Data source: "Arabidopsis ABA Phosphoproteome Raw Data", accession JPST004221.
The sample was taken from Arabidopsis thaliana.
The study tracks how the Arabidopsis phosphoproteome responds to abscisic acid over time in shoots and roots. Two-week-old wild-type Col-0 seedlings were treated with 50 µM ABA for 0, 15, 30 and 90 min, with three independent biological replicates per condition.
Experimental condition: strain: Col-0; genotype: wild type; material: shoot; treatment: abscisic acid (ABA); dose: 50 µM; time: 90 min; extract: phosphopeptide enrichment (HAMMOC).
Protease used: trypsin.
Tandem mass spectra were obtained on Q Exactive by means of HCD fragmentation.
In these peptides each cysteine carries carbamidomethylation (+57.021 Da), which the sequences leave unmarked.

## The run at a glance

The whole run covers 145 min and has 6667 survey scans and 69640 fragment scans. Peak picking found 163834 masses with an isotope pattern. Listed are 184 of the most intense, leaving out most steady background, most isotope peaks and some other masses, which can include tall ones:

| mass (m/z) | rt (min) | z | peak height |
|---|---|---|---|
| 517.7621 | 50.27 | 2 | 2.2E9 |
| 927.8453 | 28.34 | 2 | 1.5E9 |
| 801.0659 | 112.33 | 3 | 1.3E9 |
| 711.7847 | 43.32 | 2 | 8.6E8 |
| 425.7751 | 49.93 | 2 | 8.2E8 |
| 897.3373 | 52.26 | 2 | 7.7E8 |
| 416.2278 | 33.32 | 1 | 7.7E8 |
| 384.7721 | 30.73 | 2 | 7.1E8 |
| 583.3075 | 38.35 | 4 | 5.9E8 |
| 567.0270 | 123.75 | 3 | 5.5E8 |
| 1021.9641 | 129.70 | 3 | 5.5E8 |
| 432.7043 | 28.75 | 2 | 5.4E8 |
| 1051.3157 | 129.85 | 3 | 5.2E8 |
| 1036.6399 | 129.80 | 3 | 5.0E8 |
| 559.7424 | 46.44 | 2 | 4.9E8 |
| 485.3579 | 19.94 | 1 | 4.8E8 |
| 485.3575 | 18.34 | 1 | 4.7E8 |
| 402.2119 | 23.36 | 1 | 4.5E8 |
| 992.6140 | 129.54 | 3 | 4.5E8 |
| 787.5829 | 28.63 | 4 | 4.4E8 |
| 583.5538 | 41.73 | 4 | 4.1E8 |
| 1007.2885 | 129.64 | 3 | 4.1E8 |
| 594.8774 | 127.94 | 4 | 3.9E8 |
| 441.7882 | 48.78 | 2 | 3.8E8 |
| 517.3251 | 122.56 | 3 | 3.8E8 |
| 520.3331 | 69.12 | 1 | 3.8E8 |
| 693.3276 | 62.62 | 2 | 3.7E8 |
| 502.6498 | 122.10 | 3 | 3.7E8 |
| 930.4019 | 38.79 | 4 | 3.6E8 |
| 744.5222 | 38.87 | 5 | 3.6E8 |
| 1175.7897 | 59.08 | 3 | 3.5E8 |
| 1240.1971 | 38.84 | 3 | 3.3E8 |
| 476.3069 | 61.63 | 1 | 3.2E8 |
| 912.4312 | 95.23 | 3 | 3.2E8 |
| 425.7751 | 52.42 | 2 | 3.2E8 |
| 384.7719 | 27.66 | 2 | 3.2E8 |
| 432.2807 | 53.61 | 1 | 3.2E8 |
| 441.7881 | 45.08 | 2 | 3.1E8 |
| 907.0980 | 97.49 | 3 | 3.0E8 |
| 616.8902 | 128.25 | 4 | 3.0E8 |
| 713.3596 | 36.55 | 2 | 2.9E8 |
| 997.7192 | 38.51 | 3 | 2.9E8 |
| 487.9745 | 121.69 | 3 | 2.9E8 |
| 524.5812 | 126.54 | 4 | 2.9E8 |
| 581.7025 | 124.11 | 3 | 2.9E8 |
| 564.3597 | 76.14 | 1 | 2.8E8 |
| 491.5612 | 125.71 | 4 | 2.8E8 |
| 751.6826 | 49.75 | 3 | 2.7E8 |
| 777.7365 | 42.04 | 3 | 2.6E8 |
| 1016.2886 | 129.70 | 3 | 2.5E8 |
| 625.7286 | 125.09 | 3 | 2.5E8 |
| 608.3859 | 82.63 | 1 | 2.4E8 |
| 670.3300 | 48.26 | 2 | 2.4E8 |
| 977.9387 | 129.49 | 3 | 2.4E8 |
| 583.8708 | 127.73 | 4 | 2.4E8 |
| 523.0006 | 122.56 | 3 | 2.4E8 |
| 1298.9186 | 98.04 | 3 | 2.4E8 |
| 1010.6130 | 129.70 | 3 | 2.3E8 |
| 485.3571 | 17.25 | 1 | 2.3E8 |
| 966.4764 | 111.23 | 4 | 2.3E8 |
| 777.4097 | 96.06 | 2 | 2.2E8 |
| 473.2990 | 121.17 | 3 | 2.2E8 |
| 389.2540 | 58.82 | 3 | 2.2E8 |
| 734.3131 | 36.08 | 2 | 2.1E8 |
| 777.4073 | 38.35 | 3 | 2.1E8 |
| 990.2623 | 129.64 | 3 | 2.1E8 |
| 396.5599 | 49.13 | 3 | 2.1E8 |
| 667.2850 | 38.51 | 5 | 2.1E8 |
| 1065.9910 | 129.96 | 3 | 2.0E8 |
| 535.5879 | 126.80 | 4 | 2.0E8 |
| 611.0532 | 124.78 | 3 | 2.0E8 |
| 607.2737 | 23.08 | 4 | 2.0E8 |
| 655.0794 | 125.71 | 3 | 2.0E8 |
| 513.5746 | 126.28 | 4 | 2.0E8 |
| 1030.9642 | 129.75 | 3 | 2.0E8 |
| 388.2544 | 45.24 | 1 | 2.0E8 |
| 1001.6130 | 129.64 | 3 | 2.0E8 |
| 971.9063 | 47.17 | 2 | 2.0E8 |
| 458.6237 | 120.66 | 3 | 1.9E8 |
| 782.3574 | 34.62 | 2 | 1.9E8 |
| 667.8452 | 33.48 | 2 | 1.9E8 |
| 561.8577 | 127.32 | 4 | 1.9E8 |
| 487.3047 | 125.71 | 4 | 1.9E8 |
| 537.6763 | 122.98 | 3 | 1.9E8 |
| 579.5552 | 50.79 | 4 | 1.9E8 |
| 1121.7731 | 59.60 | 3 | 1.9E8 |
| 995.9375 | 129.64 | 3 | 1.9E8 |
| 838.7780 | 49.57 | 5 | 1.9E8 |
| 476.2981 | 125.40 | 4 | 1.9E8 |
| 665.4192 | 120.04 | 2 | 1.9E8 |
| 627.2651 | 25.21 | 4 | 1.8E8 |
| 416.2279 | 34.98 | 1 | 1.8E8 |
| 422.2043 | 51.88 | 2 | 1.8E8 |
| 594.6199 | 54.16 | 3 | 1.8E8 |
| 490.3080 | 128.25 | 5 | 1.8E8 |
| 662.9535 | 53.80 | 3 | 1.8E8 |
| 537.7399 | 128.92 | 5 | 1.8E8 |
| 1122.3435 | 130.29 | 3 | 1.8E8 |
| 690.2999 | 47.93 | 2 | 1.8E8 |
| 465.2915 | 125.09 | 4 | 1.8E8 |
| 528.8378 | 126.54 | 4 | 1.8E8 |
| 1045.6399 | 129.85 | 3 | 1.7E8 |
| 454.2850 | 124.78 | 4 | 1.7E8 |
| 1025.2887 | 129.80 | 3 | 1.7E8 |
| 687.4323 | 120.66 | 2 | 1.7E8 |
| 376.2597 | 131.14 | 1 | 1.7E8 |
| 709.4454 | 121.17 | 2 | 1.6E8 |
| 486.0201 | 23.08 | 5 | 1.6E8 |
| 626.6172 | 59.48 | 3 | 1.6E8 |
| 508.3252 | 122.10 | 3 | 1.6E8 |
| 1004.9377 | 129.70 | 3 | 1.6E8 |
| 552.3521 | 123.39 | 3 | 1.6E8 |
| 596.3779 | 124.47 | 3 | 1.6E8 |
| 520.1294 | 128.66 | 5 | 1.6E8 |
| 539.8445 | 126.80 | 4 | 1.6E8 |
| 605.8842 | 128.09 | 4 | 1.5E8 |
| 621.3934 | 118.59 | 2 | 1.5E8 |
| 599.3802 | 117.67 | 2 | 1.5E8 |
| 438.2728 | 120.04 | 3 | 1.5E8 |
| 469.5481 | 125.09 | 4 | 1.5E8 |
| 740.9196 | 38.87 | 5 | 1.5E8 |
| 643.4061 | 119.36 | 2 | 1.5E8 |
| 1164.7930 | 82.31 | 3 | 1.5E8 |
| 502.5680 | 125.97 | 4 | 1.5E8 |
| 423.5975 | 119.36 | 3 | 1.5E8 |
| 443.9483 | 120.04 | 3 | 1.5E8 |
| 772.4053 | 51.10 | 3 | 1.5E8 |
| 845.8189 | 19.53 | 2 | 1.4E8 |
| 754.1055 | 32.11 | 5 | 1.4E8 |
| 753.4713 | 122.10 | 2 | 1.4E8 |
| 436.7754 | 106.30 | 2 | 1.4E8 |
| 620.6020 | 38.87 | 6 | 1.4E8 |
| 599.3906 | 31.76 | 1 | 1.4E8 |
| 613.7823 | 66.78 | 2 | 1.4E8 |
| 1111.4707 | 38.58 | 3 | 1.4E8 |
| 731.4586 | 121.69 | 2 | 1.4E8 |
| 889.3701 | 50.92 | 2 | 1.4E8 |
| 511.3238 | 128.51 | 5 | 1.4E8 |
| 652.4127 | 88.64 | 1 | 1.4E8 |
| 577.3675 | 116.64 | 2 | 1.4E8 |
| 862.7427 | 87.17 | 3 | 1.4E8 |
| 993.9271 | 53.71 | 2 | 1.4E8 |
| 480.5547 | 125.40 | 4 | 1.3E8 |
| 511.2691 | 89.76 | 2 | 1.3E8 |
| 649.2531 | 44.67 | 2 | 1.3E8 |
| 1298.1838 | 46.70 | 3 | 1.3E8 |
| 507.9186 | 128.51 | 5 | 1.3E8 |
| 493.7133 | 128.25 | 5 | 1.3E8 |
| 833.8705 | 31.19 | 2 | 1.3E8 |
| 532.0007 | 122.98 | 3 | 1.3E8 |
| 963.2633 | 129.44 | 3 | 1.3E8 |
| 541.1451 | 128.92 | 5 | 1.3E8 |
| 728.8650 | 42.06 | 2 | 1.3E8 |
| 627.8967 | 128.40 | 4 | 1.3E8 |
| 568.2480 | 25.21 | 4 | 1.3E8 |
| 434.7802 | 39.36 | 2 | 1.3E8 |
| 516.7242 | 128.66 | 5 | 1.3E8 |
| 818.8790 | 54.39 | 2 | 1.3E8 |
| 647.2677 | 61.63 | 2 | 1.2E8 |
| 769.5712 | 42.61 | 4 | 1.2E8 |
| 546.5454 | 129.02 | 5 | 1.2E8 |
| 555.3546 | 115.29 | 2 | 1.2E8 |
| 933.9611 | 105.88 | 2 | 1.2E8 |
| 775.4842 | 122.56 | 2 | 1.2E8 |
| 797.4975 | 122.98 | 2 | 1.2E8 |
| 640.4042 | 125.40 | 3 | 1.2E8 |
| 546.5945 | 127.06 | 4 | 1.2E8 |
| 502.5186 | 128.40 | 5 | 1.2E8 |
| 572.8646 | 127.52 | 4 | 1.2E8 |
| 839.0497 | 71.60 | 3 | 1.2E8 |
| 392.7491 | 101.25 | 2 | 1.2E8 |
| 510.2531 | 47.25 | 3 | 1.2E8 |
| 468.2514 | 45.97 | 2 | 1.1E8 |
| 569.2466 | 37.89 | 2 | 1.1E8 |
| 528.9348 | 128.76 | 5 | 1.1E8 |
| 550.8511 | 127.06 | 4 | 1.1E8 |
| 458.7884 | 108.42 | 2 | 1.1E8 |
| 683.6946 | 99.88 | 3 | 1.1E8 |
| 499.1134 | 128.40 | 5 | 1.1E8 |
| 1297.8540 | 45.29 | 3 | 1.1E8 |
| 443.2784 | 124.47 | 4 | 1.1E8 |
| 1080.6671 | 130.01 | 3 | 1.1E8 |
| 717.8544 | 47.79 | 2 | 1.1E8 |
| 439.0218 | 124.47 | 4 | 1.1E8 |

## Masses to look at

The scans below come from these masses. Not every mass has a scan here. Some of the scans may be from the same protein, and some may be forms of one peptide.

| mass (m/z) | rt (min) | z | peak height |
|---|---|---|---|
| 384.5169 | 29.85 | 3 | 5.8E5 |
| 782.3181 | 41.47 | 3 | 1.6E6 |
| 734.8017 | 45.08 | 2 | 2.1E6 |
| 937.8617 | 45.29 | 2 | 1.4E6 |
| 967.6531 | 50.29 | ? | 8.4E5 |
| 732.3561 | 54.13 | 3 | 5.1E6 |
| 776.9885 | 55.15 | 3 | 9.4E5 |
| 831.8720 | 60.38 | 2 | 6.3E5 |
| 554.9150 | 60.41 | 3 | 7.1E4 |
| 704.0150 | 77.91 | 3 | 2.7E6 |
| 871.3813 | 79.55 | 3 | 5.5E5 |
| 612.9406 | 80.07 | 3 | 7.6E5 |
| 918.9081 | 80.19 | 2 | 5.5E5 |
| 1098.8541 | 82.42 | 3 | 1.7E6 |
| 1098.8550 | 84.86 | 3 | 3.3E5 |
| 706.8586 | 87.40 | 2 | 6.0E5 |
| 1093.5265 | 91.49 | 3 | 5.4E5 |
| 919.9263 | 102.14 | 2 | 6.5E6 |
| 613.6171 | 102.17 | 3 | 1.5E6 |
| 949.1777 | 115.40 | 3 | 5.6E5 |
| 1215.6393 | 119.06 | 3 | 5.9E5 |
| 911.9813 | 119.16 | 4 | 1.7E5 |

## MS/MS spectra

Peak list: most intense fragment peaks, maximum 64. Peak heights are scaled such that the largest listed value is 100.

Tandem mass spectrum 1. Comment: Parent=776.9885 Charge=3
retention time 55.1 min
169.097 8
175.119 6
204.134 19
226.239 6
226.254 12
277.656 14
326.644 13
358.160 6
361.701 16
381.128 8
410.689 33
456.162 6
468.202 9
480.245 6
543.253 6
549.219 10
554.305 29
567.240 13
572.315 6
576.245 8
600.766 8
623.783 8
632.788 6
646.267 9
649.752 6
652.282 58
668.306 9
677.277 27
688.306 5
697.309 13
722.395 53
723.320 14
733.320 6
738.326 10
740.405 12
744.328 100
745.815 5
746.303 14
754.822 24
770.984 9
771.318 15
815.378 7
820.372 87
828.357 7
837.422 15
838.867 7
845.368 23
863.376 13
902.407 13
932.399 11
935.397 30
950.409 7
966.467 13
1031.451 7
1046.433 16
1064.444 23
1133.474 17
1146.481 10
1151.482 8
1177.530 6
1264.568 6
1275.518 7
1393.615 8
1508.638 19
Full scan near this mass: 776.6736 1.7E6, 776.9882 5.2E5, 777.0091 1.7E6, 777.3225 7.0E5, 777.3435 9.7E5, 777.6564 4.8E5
Fragment annotation:
- 204.134: y2 +GK
- 480.245: y4 +FE
- 668.306: y6 +GM
- 815.378: y7 +F
- 902.407: y8 +S
- 1031.451: y9 +E
- 1146.481: y10 +D
- 1275.518: y11 +E
- 649.752: b11 2+
- 828.357: b8-H3PO4
- 543.253: b10-H3PO4 2+
- 600.766: b11-H3PO4 2+
- 744.328: precursor-H3PO4 3+
- 770.984: precursor-H2O 3+
- 771.318: precursor-NH3 3+
Proposed peptides:
1. DAQRNS[+79.9663]SSKEDESFGMFEGK (45%)
2. DAQRNSS[+79.9663]SKEDESFGMFEGK (30%)
3. DAQRNSSS[+79.9663]KEDESFGMFEGK (20%)
These differ only in where the modification sits.

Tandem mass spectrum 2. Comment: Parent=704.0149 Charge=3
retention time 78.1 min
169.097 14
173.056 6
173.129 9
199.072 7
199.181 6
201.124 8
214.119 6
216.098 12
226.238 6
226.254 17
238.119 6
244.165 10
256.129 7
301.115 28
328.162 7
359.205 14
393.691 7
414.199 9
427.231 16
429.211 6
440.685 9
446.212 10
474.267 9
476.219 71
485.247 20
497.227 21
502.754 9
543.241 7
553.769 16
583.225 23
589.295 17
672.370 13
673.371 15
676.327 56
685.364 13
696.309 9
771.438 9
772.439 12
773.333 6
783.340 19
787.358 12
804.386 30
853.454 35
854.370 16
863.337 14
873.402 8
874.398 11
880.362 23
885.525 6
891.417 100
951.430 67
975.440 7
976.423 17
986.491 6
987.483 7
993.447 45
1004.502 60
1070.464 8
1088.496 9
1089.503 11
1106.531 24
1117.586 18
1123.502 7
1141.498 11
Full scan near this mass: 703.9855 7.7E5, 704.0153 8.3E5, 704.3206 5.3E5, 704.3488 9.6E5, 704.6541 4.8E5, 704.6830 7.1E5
Fragment annotation:
- 474.267: y4
- 589.295: y5 +D
- 676.327: y6 +S
- 804.386: y7 +Q
- 891.417: y8 +S
- 446.212: y8 2+
- 1004.502: y9 +L
- 502.754: y9 2+
- 1117.586: y10 +L
- 214.119: b3 +AAA
- 328.162: b4 +N
- 429.211: b5 +T
- 880.362: b8 +YCQ
- 993.447: b9 +L
- 1106.531: b10 +L
- 787.358: y7-NH3
- 393.691: y7-H2O 2+
- 873.402: y8-H2O
- 874.398: y8-NH3
- 986.491: y9-H2O
- 987.483: y9-NH3
- 863.337: b8-NH3
- 975.440: b9-H2O
- 976.423: b9-NH3
- 1089.503: b10-NH3
- 173.129: internal LS-CO
- 201.124: internal LS
- 216.098: internal NT
Proposed peptides:
1. AAANTYCQLLLSQSDNNVK (99%)

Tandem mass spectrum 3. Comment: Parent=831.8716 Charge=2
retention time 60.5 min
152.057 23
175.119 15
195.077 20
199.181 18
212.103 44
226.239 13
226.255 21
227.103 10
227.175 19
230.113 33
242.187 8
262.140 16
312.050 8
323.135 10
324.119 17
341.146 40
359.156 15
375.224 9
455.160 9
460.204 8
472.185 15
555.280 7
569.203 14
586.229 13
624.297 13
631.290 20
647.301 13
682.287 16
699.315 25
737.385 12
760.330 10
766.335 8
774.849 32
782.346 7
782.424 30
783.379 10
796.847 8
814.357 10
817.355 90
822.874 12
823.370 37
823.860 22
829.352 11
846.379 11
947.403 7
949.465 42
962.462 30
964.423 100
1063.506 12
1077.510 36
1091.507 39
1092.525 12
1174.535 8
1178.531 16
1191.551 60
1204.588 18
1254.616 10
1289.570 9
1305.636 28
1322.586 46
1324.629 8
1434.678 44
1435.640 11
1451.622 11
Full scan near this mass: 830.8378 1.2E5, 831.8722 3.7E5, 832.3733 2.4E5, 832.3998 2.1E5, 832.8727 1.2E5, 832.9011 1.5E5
Fragment annotation:
- 175.119: y1 +R
- 631.290: y5
- 760.330: y6 +E
- 817.355: y7 +G
- 964.423: y8 +F
- 1077.510: y9 +L
- 1191.551: y10 +N
- 1322.586: y11 +M
- 1451.622: y12 +E
- 774.849: y13 2+ +P
- 212.103: b2 +NP
- 341.146: b3 +E
- 472.185: b4 +M
- 586.229: b5 +N
- 699.315: b6 +L
- 846.379: b7 +F
- 947.403: y8-NH3
- 1174.535: y10-NH3
- 766.335: y13-NH3 2+
- 195.077: b2-NH3
- 323.135: b3-H2O
- 324.119: b3-NH3
- 455.160: b4-NH3
- 569.203: b5-NH3
- 682.287: b6-NH3
- 829.352: b7-NH3
- 227.103: internal PE
Proposed peptides:
1. NPEMNLFGENNNNR (99%)

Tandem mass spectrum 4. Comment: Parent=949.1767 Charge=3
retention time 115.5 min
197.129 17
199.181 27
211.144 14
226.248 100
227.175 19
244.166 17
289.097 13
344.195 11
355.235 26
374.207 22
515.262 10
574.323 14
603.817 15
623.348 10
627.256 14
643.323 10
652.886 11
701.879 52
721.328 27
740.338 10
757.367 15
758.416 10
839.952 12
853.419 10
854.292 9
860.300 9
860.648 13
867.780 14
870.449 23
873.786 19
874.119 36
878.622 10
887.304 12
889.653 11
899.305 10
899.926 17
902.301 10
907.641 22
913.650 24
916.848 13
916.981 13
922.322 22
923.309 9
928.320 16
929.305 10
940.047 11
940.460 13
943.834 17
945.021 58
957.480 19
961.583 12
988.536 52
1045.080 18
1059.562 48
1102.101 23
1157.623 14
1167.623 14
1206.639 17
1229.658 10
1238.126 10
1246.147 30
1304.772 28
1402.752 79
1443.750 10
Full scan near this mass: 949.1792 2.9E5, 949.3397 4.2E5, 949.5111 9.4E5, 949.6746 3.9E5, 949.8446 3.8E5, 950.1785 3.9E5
Fragment annotation:
- 244.166: y2 +PK
- 721.328: y6
- 1059.562: y9 +PIK
- 1206.639: y10 +F
- 603.817: y10 2+
- 1402.752: y12 +PV
- 701.879: y12 2+
- 758.416: y13 2+ +L
- 839.952: y14 2+ +Y
- 945.021: y16 2+ +PI
- 988.536: y17 2+ +S
- 1045.080: y18 2+ +L
- 1102.101: y19 2+ +N
- 1246.147: y21 2+ +CQ
- 873.786: y22 3+ +Q
- 227.175: b2 +LL
- 355.235: b3 +Q
- 515.262: b4 +C
- 643.323: b5 +Q
- 757.367: b6 +N
- 870.449: b7 +L
- 957.480: b8 +S
- 1167.623: b10 +PI
- 623.348: y6-H3PO4
- 961.583: y9-H3PO4
- 1304.772: y12-H3PO4
- 652.886: y12-H3PO4 2+
- 1157.623: y20-NH3 2+
- 740.338: b6-NH3
- 853.419: b7-NH3
- 940.460: b8-NH3
- 199.181: a2
- 197.129: internal PV
- 211.144: internal PI
- 289.097: internal QC
- 344.195: internal PVF
- 374.207: internal PIY
- 874.119: y22 3+ 13C
Proposed peptides:
1. LLQCQNLSPIYLPVFPIKPVNS[+79.9663]PK (99%)

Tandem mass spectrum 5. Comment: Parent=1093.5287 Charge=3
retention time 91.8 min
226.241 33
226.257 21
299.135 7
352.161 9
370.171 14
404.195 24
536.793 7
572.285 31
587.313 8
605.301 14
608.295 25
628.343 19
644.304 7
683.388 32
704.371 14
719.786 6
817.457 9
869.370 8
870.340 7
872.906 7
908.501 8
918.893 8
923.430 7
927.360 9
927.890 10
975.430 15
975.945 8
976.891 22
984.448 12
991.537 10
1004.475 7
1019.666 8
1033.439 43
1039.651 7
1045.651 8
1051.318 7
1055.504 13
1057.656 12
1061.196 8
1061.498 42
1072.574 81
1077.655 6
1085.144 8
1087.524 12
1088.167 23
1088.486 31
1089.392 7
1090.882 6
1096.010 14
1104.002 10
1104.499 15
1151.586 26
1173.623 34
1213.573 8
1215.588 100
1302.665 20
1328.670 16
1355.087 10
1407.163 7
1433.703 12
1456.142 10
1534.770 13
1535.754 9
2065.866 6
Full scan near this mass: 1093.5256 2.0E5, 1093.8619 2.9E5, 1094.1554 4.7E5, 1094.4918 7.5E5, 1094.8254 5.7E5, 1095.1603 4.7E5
Fragment annotation:
- 605.301: y5
- 704.371: y6 +V
- 817.457: y7 +I
- 1072.574: y10 +PSA
- 536.793: y10 2+
- 1173.623: y11 +T
- 587.313: y11 2+
- 1302.665: y12 +E
- 1433.703: y13 +M
- 1534.770: y14 +T
- 683.388: b6
- 908.501: b8 +PQ
- 872.906: b15 2+
- 923.430: b16 2+ +T
- 1104.002: b19 2+ +MET
- 991.537: b9-H3PO4
- 1004.475: b18-H3PO4 2+
- 1087.524: precursor-H2O 3+
- 1104.499: b19 2+ 13C
Proposed peptides:
1. GVLYHIPQT[+79.9663]PSQSQQTMETPSAIVQSSQR (60%)
2. GVLYHIPQTPS[+79.9663]QSQQTMETPSAIVQSSQR (15%)
3. GVLYHIPQTPSQS[+79.9663]QQTMETPSAIVQSSQR (15%)
These differ only in where the modification sits.

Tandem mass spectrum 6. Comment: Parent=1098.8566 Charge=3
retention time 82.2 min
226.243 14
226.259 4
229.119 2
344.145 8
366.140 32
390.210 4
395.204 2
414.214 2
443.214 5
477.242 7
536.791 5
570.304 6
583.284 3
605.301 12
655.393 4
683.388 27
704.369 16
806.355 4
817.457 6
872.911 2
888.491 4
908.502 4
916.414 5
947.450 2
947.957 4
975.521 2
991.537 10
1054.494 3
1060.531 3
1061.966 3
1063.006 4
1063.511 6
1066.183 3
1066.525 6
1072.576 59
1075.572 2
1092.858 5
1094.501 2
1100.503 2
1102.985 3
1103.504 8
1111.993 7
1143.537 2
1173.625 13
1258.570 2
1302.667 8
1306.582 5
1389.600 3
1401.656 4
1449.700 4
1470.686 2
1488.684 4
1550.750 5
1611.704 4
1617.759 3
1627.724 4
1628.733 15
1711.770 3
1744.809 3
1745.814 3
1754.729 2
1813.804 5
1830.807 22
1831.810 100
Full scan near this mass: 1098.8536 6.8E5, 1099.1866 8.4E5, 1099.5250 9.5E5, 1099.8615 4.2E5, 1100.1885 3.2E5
Fragment annotation:
- 390.210: y3 +SQR
- 477.242: y4 +S
- 605.301: y5 +Q
- 704.369: y6 +V
- 817.457: y7 +I
- 888.491: y8 +A
- 975.521: y9 +S
- 1072.576: y10 +P
- 536.791: y10 2+
- 1173.625: y11 +T
- 1302.667: y12 +E
- 1449.700: y13 +M[+15.9949]
- 1550.750: y14 +T
- 947.450: y17 2+ +SQQ
- 1306.582: y23 2+
- 570.304: b5
- 683.388: b6 +I
- 908.502: b8 +PQ
- 1401.656: b12
- 1488.684: b13 +S
- 1744.809: b15 +QQ
- 872.911: b15 2+
- 1111.993: b19 2+
- 991.537: b9-H3PO4
- 1470.686: b13-H2O
- 947.957: b17-H3PO4 2+
- 1063.006: b19-H3PO4 2+
- 1102.985: b19-H2O 2+
- 655.393: a6
- 1092.858: precursor-H2O 3+
- 414.214: internal LYH
- 1063.511: b19-H3PO4 2+ 13C
- 1745.814: b15 13C
Proposed peptides:
1. GVLYHIPQT[+79.9663]PSQSQQTM[+15.9949]ETPSAIVQSSQR (90%)
2. GVLYHIPQTPS[+79.9663]QSQQTM[+15.9949]ETPSAIVQSSQR (10%)
These differ only in where the modification sits.

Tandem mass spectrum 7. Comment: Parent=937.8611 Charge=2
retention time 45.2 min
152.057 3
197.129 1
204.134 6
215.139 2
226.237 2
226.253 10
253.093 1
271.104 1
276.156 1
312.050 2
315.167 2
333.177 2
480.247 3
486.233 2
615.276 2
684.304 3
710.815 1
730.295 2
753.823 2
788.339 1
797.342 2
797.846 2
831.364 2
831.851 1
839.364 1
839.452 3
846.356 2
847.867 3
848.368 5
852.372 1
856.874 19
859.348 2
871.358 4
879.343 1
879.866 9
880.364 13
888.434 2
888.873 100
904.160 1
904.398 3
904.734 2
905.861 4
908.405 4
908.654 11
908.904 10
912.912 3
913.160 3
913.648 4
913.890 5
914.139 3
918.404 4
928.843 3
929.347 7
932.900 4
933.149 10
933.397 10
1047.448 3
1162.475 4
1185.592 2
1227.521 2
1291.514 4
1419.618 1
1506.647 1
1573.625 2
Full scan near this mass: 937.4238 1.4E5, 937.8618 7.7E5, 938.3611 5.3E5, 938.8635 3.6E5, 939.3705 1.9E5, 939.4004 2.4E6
Fragment annotation:
- 204.134: y2 +GK
- 333.177: y3 +E
- 480.247: y4 +F
- 684.304: y6 +GM[+15.9949]
- 831.364: y7 +F
- 918.404: y8 +S
- 1047.448: y9 +E
- 1162.475: y10 +D
- 1291.514: y11 +E
- 1419.618: y12 +K
- 1506.647: y13 +S
- 753.823: y13 2+
- 797.342: y14 2+ +S
- 315.167: y3-H2O
- 1227.521: y11-CH4SO
- 788.339: y14-H2O 2+
- 831.851: y15-H3PO4 2+
- 271.104: b3-H3PO4
- 486.233: b5-H3PO4
- 615.276: b6-H3PO4
- 730.295: b7-H3PO4
- 859.348: b8-H3PO4
- 1573.625: b14-H3PO4
- 888.873: precursor-H3PO4 2+
- 905.861: precursor-CH4SO 2+
- 929.347: precursor-NH3 2+
- 797.846: y14 2+ 13C
Proposed peptides:
1. NS[+79.9663]SSKEDESFGM[+15.9949]FEGK (50%)
2. NSS[+79.9663]SKEDESFGM[+15.9949]FEGK (50%)
These differ only in where the modification sits.

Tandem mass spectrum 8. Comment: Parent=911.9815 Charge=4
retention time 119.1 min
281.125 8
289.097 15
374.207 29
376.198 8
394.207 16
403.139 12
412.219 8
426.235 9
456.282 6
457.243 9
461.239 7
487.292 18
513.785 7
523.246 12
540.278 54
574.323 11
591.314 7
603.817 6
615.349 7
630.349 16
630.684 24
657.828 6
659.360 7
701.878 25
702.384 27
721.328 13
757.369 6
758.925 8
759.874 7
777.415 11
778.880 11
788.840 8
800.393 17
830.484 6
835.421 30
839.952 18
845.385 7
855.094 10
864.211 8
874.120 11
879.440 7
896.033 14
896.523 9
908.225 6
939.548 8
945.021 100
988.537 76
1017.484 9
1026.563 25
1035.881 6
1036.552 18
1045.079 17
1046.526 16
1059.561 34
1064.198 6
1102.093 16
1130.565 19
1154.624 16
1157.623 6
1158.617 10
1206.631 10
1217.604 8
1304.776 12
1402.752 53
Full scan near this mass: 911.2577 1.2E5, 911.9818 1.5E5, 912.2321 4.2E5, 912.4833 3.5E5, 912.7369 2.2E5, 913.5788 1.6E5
Relative to scan 4, the neutral mass is about 799.39 Da heavier. Shared peaks include that scan's y10 2+, y12, y12 2+, y14 2+, y16 2+, y17 2+, y18 2+ and y19 2+. Shifted by that mass: that scan's b2 to 1026.563 (b9 here), b3 to 1154.624 (b10 here).
Fragment annotation:
- 721.328: y6
- 1059.561: y9 +PIK
- 1206.631: y10 +F
- 603.817: y10 2+
- 1402.752: y12 +PV
- 701.878: y12 2+
- 839.952: y14 2+ +YL
- 945.021: y16 2+ +PI
- 630.349: y16 3+
- 988.537: y17 2+ +S
- 659.360: y17 3+
- 1045.079: y18 2+ +L
- 1102.093: y19 2+ +N
- 1035.881: y26 3+
- 412.219: b4
- 540.278: b5 +Q
- 800.393: b7 +PY
- 1026.563: b9 +LL
- 1154.624: b10 +Q
- 1304.776: y12-H3PO4
- 896.033: y16-H3PO4 2+
- 939.548: y17-H3PO4 2+
- 1157.623: y20-NH3 2+
- 281.125: b3-H2O
- 394.207: b4-H2O
- 523.246: b5-NH3
- 289.097: internal QC
- 374.207: internal PYL
- 403.139: internal CQN
- 426.235: internal PSLQ
- 461.239: internal SPIY
- 487.292: internal PYLL
- 615.349: internal PYLLQ
- 630.684: y16 3+ 13C
- 702.384: y12 2+ 13C
Proposed peptides:
1. NPSLQPYLLQCQNLSPIYLPVFPIKPVNS[+79.9663]PK (90%)

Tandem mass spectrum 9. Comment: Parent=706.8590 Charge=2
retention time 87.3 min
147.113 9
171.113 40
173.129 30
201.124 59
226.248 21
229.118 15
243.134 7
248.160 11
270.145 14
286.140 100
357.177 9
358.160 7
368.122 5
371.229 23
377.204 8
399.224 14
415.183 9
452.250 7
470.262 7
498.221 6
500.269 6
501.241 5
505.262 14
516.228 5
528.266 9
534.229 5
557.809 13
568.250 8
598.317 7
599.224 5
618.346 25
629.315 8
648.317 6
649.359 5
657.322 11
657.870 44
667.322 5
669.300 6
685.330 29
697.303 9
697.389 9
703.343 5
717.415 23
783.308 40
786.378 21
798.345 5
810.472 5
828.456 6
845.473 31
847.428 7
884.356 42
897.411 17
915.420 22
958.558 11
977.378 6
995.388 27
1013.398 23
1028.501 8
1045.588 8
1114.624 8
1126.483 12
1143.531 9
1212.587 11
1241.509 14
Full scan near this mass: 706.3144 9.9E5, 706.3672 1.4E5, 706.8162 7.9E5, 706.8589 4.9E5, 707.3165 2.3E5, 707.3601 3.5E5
Fragment annotation:
- 147.113: y1 +K
- 248.160: y2 +T
- 377.204: y3 +E
- 505.262: y4 +Q
- 618.346: y5 +L
- 717.415: y6 +V
- 845.473: y7 +Q
- 958.558: y8 +L
- 1045.588: y9 +S
- 1212.587: y10 +S[+79.9663]
- 201.124: b2 +SL
- 368.122: b3 +S[+79.9663]
- 557.809: y10-H3PO4 2+
- 270.145: b3-H3PO4
- 357.177: b4-H3PO4
- 470.262: b5-H3PO4
- 598.317: b6-H3PO4
- 697.389: b7-H3PO4
- 810.472: b8-H3PO4
- 173.129: a2
- 657.870: precursor-H3PO4 2+
Proposed peptides:
1. SLS[+79.9663]SLQVLQETK (98%)

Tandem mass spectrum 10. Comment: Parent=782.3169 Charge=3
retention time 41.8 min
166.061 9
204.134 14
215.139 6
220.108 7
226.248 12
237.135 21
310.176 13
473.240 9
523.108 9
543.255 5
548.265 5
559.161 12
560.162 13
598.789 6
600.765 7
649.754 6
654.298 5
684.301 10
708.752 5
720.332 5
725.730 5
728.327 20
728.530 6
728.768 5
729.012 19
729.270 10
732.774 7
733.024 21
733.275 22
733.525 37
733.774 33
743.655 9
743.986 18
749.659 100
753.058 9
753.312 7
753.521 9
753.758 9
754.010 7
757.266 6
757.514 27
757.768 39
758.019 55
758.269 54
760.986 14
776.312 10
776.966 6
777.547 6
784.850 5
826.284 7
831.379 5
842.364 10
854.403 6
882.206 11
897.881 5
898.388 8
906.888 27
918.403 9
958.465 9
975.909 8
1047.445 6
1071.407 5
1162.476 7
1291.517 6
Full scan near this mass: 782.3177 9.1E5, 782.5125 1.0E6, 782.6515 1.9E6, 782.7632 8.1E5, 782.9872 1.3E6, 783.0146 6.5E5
Fragment annotation:
- 204.134: y2 +GK
- 684.301: y6
- 831.379: y7 +F
- 918.403: y8 +S
- 1047.445: y9 +E
- 1162.476: y10 +D
- 1291.517: y11 +E
- 649.754: b11 2+
- 1071.407: b18 2+
- 854.403: y8-CH4SO
- 654.298: b6-H3PO4
- 543.255: b10-H3PO4 2+
- 600.765: b11-H3PO4 2+
- 749.659: precursor-H3PO4 3+
- 760.986: precursor-CH4SO 3+
- 776.312: precursor-H2O 3+
Proposed peptides:
1. DAQRNS[+79.9663]SSKEDESFGM[+15.9949]FEGK (40%)
2. DAQRNSS[+79.9663]SKEDESFGM[+15.9949]FEGK (25%)
3. DAQRNSSS[+79.9663]KEDESFGM[+15.9949]FEGK (25%)
These differ only in where the modification sits.

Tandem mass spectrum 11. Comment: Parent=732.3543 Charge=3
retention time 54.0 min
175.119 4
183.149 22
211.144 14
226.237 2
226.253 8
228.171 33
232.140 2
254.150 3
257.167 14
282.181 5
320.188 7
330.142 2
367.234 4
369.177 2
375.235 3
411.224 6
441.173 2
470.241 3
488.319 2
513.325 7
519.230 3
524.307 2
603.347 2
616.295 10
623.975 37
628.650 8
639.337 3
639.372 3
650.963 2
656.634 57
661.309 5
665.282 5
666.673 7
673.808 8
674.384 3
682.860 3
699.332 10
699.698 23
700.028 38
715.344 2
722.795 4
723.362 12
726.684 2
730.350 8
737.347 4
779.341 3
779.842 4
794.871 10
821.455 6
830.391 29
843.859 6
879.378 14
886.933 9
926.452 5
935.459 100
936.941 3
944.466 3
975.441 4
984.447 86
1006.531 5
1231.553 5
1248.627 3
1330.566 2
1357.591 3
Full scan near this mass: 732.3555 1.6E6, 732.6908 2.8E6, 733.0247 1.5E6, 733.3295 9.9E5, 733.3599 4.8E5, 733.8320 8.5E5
Fragment annotation: nothing assigned
Proposed peptides: no reliable match

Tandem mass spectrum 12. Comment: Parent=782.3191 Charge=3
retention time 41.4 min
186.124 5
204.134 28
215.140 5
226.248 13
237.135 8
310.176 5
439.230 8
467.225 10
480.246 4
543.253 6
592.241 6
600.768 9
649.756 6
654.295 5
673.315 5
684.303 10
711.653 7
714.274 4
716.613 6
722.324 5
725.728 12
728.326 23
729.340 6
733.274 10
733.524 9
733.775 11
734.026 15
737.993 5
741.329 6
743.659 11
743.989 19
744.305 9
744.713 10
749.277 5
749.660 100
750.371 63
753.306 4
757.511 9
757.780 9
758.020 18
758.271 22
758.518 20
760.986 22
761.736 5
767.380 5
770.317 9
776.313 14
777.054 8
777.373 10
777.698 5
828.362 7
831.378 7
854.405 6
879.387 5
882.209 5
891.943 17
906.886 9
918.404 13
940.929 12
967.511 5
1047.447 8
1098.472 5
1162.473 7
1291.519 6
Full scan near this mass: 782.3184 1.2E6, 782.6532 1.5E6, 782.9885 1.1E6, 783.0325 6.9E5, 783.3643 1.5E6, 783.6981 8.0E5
Fragment annotation:
- 204.134: y2 +GK
- 480.246: y4 +FE
- 684.303: y6 +GM[+15.9949]
- 831.378: y7 +F
- 918.404: y8 +S
- 1047.447: y9 +E
- 1162.473: y10 +D
- 1291.519: y11 +E
- 592.241: b10 2+
- 649.756: b11 2+ +D
- 714.274: b12 2+ +E
- 186.124: y2-H2O
- 854.405: y8-CH4SO
- 1098.472: y10-CH4SO
- 654.295: b6-H3PO4
- 741.329: b7-H3PO4
- 828.362: b8-H3PO4
- 543.253: b10-H3PO4 2+
- 600.768: b11-H3PO4 2+
- 749.277: b13-NH3 2+
- 749.660: precursor-H3PO4 3+
- 760.986: precursor-CH4SO 3+
- 776.313: precursor-H2O 3+
Proposed peptides:
1. DAQRNS[+79.9663]SSKEDESFGM[+15.9949]FEGK (45%)
2. DAQRNSS[+79.9663]SKEDESFGM[+15.9949]FEGK (30%)
3. DAQRNSSS[+79.9663]KEDESFGM[+15.9949]FEGK (20%)
These differ only in where the modification sits.

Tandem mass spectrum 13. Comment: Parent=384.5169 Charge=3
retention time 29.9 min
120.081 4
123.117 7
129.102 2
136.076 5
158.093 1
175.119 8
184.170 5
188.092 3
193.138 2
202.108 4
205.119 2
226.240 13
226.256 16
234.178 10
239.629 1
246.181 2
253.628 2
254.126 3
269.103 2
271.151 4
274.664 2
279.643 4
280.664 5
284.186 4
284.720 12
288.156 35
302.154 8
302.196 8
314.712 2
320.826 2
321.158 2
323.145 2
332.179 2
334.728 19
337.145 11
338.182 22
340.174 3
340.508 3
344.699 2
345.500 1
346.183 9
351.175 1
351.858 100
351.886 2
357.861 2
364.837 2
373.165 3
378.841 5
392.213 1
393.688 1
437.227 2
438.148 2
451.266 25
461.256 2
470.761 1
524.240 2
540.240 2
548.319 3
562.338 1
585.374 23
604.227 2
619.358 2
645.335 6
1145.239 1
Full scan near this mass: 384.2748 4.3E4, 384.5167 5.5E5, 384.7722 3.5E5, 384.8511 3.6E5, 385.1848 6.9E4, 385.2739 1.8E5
Fragment annotation:
- 175.119: y1 +R
- 338.182: y2 +Y
- 451.266: y3 +I
- 548.319: y4 +P
- 274.664: y4 2+
- 604.227: b4
- 158.093: y1-NH3
- 321.158: y2-NH3
- 253.628: b4-H3PO4 2+
- 302.154: b5-H3PO4 2+
- 351.858: precursor-H3PO4 3+
- 378.841: precursor-NH3 3+
- 136.076: immonium Y
Proposed peptides:
1. ET[+79.9663]RHPIYR (65%)
2. something unlisted (35%)

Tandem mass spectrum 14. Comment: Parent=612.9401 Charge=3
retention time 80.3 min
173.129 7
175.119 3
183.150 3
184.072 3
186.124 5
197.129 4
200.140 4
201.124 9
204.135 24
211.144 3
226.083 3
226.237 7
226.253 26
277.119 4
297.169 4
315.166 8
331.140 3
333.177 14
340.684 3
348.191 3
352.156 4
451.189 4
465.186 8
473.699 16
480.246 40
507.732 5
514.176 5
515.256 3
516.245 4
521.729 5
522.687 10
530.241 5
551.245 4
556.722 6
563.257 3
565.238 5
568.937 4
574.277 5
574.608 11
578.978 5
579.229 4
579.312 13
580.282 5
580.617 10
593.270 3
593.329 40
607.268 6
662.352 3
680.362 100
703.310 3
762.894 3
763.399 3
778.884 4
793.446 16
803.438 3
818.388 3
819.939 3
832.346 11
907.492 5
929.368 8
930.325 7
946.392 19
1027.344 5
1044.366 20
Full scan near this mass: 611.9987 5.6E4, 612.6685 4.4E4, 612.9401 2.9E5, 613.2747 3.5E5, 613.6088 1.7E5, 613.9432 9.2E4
Fragment annotation:
- 204.135: y2 +GK
- 333.177: y3 +E
- 480.246: y4 +F
- 593.329: y5 +L
- 297.169: y5 2+
- 680.362: y6 +S
- 340.684: y6 2+
- 793.446: y7 +L
- 907.492: y8 +N
- 930.325: b7
- 1044.366: b8 +N
- 522.687: b8 2+
- 579.229: b9 2+ +L
- 186.124: y2-H2O
- 315.166: y3-H2O
- 662.352: y6-H2O
- 184.072: b2-H3PO4
- 331.140: b3-H3PO4
- 703.310: b6-H3PO4
- 352.156: b6-H3PO4 2+
- 832.346: b7-H3PO4
- 946.392: b8-H3PO4
- 1027.344: b8-NH3
- 473.699: b8-H3PO4 2+
- 514.176: b8-NH3 2+
- 530.241: b9-H3PO4 2+
- 580.282: precursor-H3PO4 3+
- 607.268: precursor-NH3 3+
- 173.129: internal LS-CO
- 201.124: internal LS
- 277.119: internal FE
- 348.191: internal SLF
- 580.617: precursor-H3PO4 3+ 13C
Proposed peptides:
1. NS[+79.9663]FKEDENLSLFEGK (99%)

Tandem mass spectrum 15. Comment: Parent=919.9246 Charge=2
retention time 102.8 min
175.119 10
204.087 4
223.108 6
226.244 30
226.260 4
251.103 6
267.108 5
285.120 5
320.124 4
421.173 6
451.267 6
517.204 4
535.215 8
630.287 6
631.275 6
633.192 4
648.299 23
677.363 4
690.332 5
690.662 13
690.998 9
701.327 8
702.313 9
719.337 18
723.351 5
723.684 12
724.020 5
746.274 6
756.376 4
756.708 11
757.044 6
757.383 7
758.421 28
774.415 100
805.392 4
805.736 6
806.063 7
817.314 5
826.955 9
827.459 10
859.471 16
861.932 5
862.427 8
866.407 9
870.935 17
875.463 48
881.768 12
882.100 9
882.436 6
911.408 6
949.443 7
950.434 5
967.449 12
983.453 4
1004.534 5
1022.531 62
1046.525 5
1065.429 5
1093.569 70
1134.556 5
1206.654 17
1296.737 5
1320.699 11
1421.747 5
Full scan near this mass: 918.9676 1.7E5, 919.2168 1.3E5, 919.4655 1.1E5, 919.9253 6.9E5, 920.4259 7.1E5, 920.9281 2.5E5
Fragment annotation:
- 175.119: y1 +R
- 451.267: y3 +YL
- 677.363: y5 +PE
- 774.415: y6 +P
- 875.463: y7 +T
- 1022.531: y8 +F
- 1093.569: y9 +A
- 1206.654: y10 +L
- 1320.699: y11 +N
- 1421.747: y12 +T
- 251.103: b2 +SY
- 633.192: b5 +S[+79.9663]TN
- 746.274: b6 +L
- 817.314: b7 +A
- 1065.429: b9 +FT
- 757.383: y6-NH3
- 320.124: b3-H3PO4
- 421.173: b4-H3PO4
- 535.215: b5-H3PO4
- 648.299: b6-H3PO4
- 719.337: b7-H3PO4
- 866.407: b8-H3PO4
- 967.449: b9-H3PO4
- 223.108: a2
- 870.935: precursor-H3PO4 2+
- 911.408: precursor-NH3 2+
Proposed peptides:
1. SYS[+79.9663]TNLAFTPPEYLR (85%)
2. S[+79.9663]YSTNLAFTPPEYLR (10%)
These differ only in where the modification sits.

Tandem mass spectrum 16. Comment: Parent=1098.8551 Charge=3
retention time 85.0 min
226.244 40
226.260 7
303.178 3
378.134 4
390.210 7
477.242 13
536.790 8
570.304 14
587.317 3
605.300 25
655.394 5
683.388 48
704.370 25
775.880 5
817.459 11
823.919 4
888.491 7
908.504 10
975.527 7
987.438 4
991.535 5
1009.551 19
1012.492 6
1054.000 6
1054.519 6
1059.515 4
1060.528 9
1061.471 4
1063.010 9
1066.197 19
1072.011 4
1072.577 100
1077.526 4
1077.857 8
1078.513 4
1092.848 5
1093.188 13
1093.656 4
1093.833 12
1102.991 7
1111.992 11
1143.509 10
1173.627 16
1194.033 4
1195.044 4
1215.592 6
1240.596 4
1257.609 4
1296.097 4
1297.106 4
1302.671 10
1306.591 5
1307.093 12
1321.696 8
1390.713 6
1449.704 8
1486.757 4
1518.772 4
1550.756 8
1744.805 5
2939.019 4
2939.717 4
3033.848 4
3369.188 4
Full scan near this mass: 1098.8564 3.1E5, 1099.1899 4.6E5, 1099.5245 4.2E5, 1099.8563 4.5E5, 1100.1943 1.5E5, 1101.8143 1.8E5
The same precursor as scan 6, but 3 min later. A modification may sit on another residue here, which would move the fragments between the two sites. Shared peaks include that scan's y9, y10, y10 2+, y11, y12, y13, y14 and y23 2+.
Fragment annotation:
- 303.178: y2 +QR
- 390.210: y3 +S
- 477.242: y4 +S
- 605.300: y5 +Q
- 704.370: y6 +V
- 817.459: y7 +I
- 888.491: y8 +A
- 975.527: y9 +S
- 1072.577: y10 +P
- 536.790: y10 2+
- 1173.627: y11 +T
- 587.317: y11 2+
- 1302.671: y12 +E
- 1449.704: y13 +M[+15.9949]
- 1550.756: y14 +T
- 775.880: y14 2+
- 987.438: y17 2+ +S[+79.9663]QQ
- 1143.509: y20 2+ +PSQ
- 1194.033: y21 2+ +T
- 1306.591: y23 2+ +PQ
- 570.304: b5
- 683.388: b6 +I
- 908.504: b8 +PQ
- 1009.551: b9 +T
- 1321.696: b12 +PSQ
- 1744.805: b15 +S[+79.9663]QQ
- 1061.471: b18 2+ +TM[+15.9949]E
- 1111.992: b19 2+ +T
- 1296.097: b23 2+
- 1486.757: y14-CH4SO
- 1257.609: y23-H3PO4 2+
- 991.535: b9-H2O
- 1390.713: b13-H3PO4
- 1518.772: b14-H3PO4
- 823.919: b15-H3PO4 2+
- 1012.492: b18-H3PO4 2+
- 1063.010: b19-H3PO4 2+
- 1102.991: b19-H2O 2+
- 1195.044: b21-H2O 2+
- 655.394: a6
- 1066.197: precursor-H3PO4 3+
- 1077.526: precursor-CH4SO 3+
- 1092.848: precursor-H2O 3+
- 1093.188: precursor-NH3 3+
- 378.134: internal TM[+15.9949]E
- 1077.857: precursor-CH4SO 3+ 13C
- 1307.093: y23 2+ 13C
Proposed peptides:
1. GVLYHIPQTPSQS[+79.9663]QQTM[+15.9949]ETPSAIVQSSQR (95%)

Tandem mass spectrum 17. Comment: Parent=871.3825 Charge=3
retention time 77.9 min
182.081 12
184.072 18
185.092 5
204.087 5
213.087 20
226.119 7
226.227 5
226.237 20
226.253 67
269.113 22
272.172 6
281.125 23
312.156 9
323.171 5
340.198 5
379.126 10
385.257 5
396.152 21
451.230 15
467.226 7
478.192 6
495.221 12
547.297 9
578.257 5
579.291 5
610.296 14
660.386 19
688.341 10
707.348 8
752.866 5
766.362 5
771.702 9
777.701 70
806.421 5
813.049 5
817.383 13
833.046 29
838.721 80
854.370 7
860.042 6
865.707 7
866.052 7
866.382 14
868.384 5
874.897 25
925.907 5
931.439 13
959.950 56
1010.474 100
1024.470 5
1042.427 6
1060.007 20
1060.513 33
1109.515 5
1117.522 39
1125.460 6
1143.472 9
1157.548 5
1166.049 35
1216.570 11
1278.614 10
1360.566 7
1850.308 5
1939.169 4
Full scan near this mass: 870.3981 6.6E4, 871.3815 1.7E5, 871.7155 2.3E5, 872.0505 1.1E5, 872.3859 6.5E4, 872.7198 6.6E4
Fragment annotation:
- 547.297: y4
- 660.386: y5 +L
- 688.341: y12 2+
- 752.866: y13 2+ +E
- 817.383: y14 2+ +E
- 874.897: y15 2+ +D
- 931.439: y16 2+ +L
- 959.950: y17 2+ +G
- 1010.474: y18 2+ +T
- 1060.007: y19 2+ +V
- 1117.522: y20 2+ +D
- 1166.049: y21 2+ +P
- 777.701: y21 3+
- 866.382: y15-NH3 2+
- 184.072: b2-H3PO4
- 281.125: b3-H3PO4
- 396.152: b4-H3PO4
- 495.221: b5-H3PO4
- 838.721: precursor-H3PO4 3+
- 865.707: precursor-NH3 3+
- 185.092: internal PD-CO
- 213.087: internal PD
- 226.119: internal PQ
- 312.156: internal PDV
- 1060.513: y19 2+ 13C
Proposed peptides:
1. S[+79.9663]NPDVTGLDEEGRGESNDLPQFR (99%)

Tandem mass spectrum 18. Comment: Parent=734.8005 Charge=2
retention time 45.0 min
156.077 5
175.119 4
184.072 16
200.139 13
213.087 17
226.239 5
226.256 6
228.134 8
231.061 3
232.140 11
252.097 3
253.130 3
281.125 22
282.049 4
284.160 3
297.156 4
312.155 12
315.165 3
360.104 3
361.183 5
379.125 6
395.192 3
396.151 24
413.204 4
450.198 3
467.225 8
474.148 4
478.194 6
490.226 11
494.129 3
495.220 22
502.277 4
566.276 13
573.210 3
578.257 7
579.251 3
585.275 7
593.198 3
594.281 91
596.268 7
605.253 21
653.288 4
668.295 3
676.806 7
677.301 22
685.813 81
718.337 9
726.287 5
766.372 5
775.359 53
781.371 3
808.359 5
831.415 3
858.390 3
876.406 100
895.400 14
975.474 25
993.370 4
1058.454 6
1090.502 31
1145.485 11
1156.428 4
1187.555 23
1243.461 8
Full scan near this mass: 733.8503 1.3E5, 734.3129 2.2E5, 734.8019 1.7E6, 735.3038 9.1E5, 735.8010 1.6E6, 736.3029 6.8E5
Fragment annotation:
- 175.119: y1 +R
- 232.140: y2 +G
- 361.183: y3 +E
- 490.226: y4 +E
- 605.253: y5 +D
- 718.337: y6 +L
- 775.359: y7 +G
- 876.406: y8 +T
- 975.474: y9 +V
- 1090.502: y10 +D
- 1187.555: y11 +P
- 594.281: y11 2+
- 282.049: b2 +S[+79.9663]N
- 494.129: b4 +PD
- 593.198: b5 +V
- 858.390: y8-H2O
- 585.275: y11-H2O 2+
- 184.072: b2-H3PO4
- 281.125: b3-H3PO4
- 396.151: b4-H3PO4
- 495.220: b5-H3PO4
- 596.268: b6-H3PO4
- 653.288: b7-H3PO4
- 766.372: b8-H3PO4
- 685.813: precursor-H3PO4 2+
- 726.287: precursor-NH3 2+
- 213.087: internal PD
- 312.155: internal PDV
- 413.204: internal PDVT
Proposed peptides:
1. S[+79.9663]NPDVTGLDEEGR (99%)

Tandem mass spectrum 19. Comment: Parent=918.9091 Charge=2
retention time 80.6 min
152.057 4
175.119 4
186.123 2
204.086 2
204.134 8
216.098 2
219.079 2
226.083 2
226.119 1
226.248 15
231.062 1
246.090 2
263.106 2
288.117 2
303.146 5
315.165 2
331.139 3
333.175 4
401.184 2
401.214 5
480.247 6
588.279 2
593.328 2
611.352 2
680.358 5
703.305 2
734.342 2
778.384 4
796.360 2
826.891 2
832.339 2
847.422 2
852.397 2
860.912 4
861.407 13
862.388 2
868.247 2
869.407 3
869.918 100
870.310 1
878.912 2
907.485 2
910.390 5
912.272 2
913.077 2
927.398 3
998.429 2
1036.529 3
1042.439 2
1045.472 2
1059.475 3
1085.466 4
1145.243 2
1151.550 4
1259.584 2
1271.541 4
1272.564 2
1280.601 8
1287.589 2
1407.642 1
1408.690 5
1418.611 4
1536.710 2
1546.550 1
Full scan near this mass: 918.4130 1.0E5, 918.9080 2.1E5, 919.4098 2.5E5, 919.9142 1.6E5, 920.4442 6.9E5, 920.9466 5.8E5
Same neutral mass as scan 14, in a different charge state and at about the same time. The peaks in common include scan 14's y2, y3, y4, y5, y6 and y8.
Fragment annotation:
- 204.134: y2 +GK
- 333.175: y3 +E
- 480.247: y4 +F
- 593.328: y5 +L
- 680.358: y6 +S
- 907.485: y8 +NL
- 1036.529: y9 +E
- 1151.550: y10 +D
- 1280.601: y11 +E
- 1408.690: y12 +K
- 778.384: y13 2+ +F
- 186.123: y2-H2O
- 315.165: y3-H2O
- 331.139: b3-H3PO4
- 588.279: b5-H3PO4
- 703.305: b6-H3PO4
- 832.339: b7-H3PO4
- 1059.475: b9-H3PO4
- 1259.584: b11-H3PO4
- 869.918: precursor-H3PO4 2+
- 910.390: precursor-NH3 2+
Proposed peptides:
1. NS[+79.9663]FKEDENLSLFEGK (99%)

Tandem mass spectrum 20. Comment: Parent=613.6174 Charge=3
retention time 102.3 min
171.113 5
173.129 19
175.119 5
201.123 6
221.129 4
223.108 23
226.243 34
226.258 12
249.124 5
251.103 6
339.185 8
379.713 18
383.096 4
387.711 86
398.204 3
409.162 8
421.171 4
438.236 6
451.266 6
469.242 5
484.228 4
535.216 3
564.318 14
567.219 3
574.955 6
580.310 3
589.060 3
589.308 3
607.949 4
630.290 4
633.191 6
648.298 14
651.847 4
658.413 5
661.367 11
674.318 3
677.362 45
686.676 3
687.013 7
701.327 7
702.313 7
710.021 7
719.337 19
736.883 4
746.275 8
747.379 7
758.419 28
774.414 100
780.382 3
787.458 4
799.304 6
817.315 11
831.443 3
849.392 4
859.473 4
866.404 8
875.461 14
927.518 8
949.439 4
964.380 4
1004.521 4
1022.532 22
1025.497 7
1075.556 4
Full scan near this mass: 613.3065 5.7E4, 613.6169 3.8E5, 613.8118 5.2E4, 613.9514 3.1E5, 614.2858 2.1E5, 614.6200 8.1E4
Same neutral mass as scan 15, in a different charge state and at about the same time. Shared peaks include scan 15's b6, b7, y1, y3, y5, y6, y7 and y8.
Fragment annotation:
- 175.119: y1 +R
- 451.266: y3 +YL
- 580.310: y4 +E
- 677.362: y5 +P
- 339.185: y5 2+
- 774.414: y6 +P
- 387.711: y6 2+
- 875.461: y7 +T
- 438.236: y7 2+
- 1022.532: y8 +F
- 251.103: b2 +SY
- 633.191: b5 +S[+79.9663]TN
- 746.275: b6 +L
- 817.315: b7 +A
- 964.380: b8 +F
- 1004.521: y8-H2O
- 1075.556: y9-H2O
- 651.847: y11-H2O 2+
- 421.171: b4-H3PO4
- 535.216: b5-H3PO4
- 648.298: b6-H3PO4
- 719.337: b7-H3PO4
- 799.304: b7-H2O
- 866.404: b8-H3PO4
- 223.108: a2
- 221.129: internal FT-CO
- 249.124: internal FT
- 383.096: internal S[+79.9663]TN
Proposed peptides:
1. SYS[+79.9663]TNLAFTPPEYLR (70%)
2. SYST[+79.9663]NLAFTPPEYLR (20%)
3. S[+79.9663]YSTNLAFTPPEYLR (10%)
These differ only in where the modification sits.

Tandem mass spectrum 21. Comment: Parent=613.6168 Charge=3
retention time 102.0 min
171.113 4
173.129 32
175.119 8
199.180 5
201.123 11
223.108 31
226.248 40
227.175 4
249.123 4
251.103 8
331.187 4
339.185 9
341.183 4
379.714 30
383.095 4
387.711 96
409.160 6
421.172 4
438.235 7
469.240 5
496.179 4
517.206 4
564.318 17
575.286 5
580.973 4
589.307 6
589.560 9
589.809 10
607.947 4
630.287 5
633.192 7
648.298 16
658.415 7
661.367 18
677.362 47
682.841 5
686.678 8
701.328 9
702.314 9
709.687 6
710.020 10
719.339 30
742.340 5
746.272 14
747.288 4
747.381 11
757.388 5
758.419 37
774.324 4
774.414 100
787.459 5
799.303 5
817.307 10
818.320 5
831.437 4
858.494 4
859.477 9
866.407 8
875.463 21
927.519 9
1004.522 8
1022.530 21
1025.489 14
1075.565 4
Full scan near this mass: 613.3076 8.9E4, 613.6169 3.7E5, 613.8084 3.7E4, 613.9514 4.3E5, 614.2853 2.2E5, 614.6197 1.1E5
The same neutral mass as scan 15, at another charge. Shared peaks include that scan's b5, b6, b7, y1, y5, y6, y7 and y8.
Fragment annotation:
- 175.119: y1 +R
- 677.362: y5
- 339.185: y5 2+
- 774.414: y6 +P
- 387.711: y6 2+
- 875.463: y7 +T
- 438.235: y7 2+
- 1022.530: y8 +F
- 251.103: b2 +SY
- 633.192: b5 +S[+79.9663]TN
- 746.272: b6 +L
- 817.307: b7 +A
- 757.388: y6-NH3
- 1004.522: y8-H2O
- 1075.565: y9-H2O
- 421.172: b4-H3PO4
- 648.298: b6-H3PO4
- 719.339: b7-H3PO4
- 799.303: b7-H2O
- 866.407: b8-H3PO4
- 223.108: a2
- 607.947: precursor-NH3 3+
- 249.123: internal FT
- 383.095: internal S[+79.9663]TN
- 496.179: internal S[+79.9663]TNL
Proposed peptides:
1. SYS[+79.9663]TNLAFTPPEYLR (65%)
2. SYST[+79.9663]NLAFTPPEYLR (20%)
3. S[+79.9663]YSTNLAFTPPEYLR (10%)
These differ only in where the modification sits.

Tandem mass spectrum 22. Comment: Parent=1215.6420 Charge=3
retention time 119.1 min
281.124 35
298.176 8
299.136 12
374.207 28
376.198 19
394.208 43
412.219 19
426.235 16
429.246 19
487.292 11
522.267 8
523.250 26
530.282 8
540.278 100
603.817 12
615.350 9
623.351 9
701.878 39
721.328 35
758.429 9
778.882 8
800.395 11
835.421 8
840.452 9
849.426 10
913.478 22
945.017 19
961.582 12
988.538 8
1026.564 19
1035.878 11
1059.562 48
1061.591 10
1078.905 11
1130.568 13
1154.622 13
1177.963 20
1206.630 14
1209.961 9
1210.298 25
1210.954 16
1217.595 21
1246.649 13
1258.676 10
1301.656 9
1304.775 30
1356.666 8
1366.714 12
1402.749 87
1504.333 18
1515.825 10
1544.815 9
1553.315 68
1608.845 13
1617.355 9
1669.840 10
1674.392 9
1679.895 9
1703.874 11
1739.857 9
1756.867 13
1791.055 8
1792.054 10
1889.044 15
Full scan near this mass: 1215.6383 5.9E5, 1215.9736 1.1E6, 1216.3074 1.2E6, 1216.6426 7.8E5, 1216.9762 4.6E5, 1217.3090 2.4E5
The same neutral mass as scan 8, at another charge and at about the same time. Recurring here: that scan's y6, y9, y10, y10 2+, y12, y12 2+, y16 2+ and y17 2+.
Fragment annotation:
- 721.328: y6
- 849.426: y7 +K
- 1059.562: y9 +PI
- 530.282: y9 2+
- 1206.630: y10 +F
- 603.817: y10 2+
- 1402.749: y12 +PV
- 701.878: y12 2+
- 1515.825: y13 +L
- 1889.044: y16 +PIY
- 945.017: y16 2+
- 988.538: y17 2+ +S
- 1366.714: y23 2+
- 1553.315: y26 2+ +PYL
- 1617.355: y27 2+ +Q
- 299.136: b3 +NPS
- 412.219: b4 +L
- 540.278: b5 +Q
- 800.395: b7 +PY
- 913.478: b8 +L
- 1026.564: b9 +L
- 1154.622: b10 +Q
- 1669.840: b14
- 1756.867: b15 +S
- 623.351: y6-H3PO4
- 961.582: y9-H3PO4
- 1304.775: y12-H3PO4
- 1791.055: y16-H3PO4
- 1301.656: y22-NH3 2+
- 1504.333: y26-H3PO4 2+
- 1544.815: y26-NH3 2+
- 281.124: b3-H2O
- 394.208: b4-H2O
- 522.267: b5-H2O
- 523.250: b5-NH3
- 1739.857: b15-NH3
- 1209.961: precursor-NH3 3+
- 298.176: internal PSL
- 374.207: internal PYL
- 426.235: internal PSLQ
- 487.292: internal PYLL
- 615.350: internal PYLLQ
- 1210.298: precursor-NH3 3+ 13C
- 1792.054: y16-H3PO4 13C
Proposed peptides:
1. NPSLQPYLLQCQNLSPIYLPVFPIKPVNS[+79.9663]PK (95%)

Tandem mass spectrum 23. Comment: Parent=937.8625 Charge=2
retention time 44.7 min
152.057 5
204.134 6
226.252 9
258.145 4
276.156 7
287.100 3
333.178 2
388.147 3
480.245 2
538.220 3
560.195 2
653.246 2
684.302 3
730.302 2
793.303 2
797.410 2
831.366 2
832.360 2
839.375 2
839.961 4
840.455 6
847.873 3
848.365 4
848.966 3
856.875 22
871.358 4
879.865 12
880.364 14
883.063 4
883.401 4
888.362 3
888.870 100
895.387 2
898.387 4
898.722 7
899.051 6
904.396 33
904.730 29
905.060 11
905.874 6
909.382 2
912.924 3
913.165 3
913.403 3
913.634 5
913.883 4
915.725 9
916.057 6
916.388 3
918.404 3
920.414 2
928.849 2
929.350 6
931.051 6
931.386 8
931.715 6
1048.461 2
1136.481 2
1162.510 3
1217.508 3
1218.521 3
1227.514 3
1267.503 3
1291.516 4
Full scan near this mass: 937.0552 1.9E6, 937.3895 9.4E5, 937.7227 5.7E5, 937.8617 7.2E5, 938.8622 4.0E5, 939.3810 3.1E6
Fragment annotation:
- 204.134: y2 +GK
- 333.178: y3 +E
- 480.245: y4 +F
- 684.302: y6 +GM[+15.9949]
- 831.366: y7 +F
- 918.404: y8 +S
- 1291.516: y11 +EDE
- 1227.514: y11-CH4SO
- 730.302: b7-H3PO4
- 888.870: precursor-H3PO4 2+
- 928.849: precursor-H2O 2+
- 929.350: precursor-NH3 2+
Proposed peptides:
1. NS[+79.9663]SSKEDESFGM[+15.9949]FEGK (40%)
2. NSS[+79.9663]SKEDESFGM[+15.9949]FEGK (30%)
3. NSSS[+79.9663]KEDESFGM[+15.9949]FEGK (30%)
These differ only in where the modification sits.

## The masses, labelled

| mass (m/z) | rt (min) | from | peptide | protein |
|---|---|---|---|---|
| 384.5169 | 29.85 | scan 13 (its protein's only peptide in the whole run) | ET[+79.9663]RHPIYR (uncertain) | DREB1A (or a close relative), if the peptide is right (rests on one peptide) |
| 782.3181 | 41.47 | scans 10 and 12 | DAQRNS[+79.9663]SSKEDESFGM[+15.9949]FEGK (site uncertain) | F21C20.70 |
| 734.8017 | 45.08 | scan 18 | S[+79.9663]NPDVTGLDEEGR | BSK8 |
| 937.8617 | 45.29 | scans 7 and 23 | NS[+79.9663]SSKEDESFGM[+15.9949]FEGK (site uncertain) | F21C20.70 |
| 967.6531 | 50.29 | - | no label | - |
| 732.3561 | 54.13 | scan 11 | no label | - |
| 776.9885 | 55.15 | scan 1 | DAQRNS[+79.9663]SSKEDESFGMFEGK (site uncertain) | F21C20.70 |
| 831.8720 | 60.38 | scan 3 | NPEMNLFGENNNNR | F21C20.70 |
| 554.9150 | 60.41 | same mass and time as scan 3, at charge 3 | NPEMNLFGENNNNR | F21C20.70 |
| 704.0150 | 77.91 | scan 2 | AAANTYCQLLLSQSDNNVK | At4g31480 (or a close relative) |
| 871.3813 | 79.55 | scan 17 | S[+79.9663]NPDVTGLDEEGRGESNDLPQFR | BSK8 |
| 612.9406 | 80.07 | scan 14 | NS[+79.9663]FKEDENLSLFEGK | F21C20.70 |
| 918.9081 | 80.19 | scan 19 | NS[+79.9663]FKEDENLSLFEGK | F21C20.70 |
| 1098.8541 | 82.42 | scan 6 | GVLYHIPQT[+79.9663]PSQSQQTM[+15.9949]ETPSAIVQSSQR (site uncertain) | hypothetical protein (A0A7G2ENQ0) |
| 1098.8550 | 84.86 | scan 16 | GVLYHIPQTPSQS[+79.9663]QQTM[+15.9949]ETPSAIVQSSQR | hypothetical protein (A0A7G2ENQ0) |
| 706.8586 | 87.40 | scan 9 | SLS[+79.9663]SLQVLQETK | hypothetical protein (A0A7G2ENQ0) |
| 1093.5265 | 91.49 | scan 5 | GVLYHIPQT[+79.9663]PSQSQQTMETPSAIVQSSQR (site uncertain) | hypothetical protein (A0A7G2ENQ0) |
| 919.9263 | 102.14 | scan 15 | SYS[+79.9663]TNLAFTPPEYLR (site uncertain) | BSK8 (or a close relative) |
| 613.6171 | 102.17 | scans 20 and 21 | SYS[+79.9663]TNLAFTPPEYLR (site uncertain) | BSK8 (or a close relative) |
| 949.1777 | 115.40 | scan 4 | LLQCQNLSPIYLPVFPIKPVNS[+79.9663]PK | NEK7 |
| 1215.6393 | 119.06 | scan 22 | NPSLQPYLLQCQNLSPIYLPVFPIKPVNS[+79.9663]PK | NEK7 |
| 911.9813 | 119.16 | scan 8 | NPSLQPYLLQCQNLSPIYLPVFPIKPVNS[+79.9663]PK | NEK7 |

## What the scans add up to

- Scans 1, 3, 7, 10, 12, 14, 19 and 23: 4 peptides of Uncharacterized protein AT4g20720 (F21C20.70, Q9SVH5). These scans cover residues 305-319, 362-381 and 650-663 of its 758 residues.
- Scans 4, 8 and 22: 2 peptides of Serine/threonine-protein kinase Nek7 (NEK7, Q9LHI7). These scans cover residues 270-300 of its 571 residues.
- Scans 5, 6, 9 and 16: 2 peptides of hypothetical protein (AT9943_LOCUS10908, A0A7G2ENQ0). These scans cover residues 361-372 and 593-621 of its 718 residues.
- Scans 15, 17, 18, 20 and 21: 3 peptides of Serine/threonine-protein kinase BSK8 (BSK8, Q9FHD7). These scans cover residues 20-42 and 211-225 of its 487 residues. 1 of the peptides could also come from a close relative.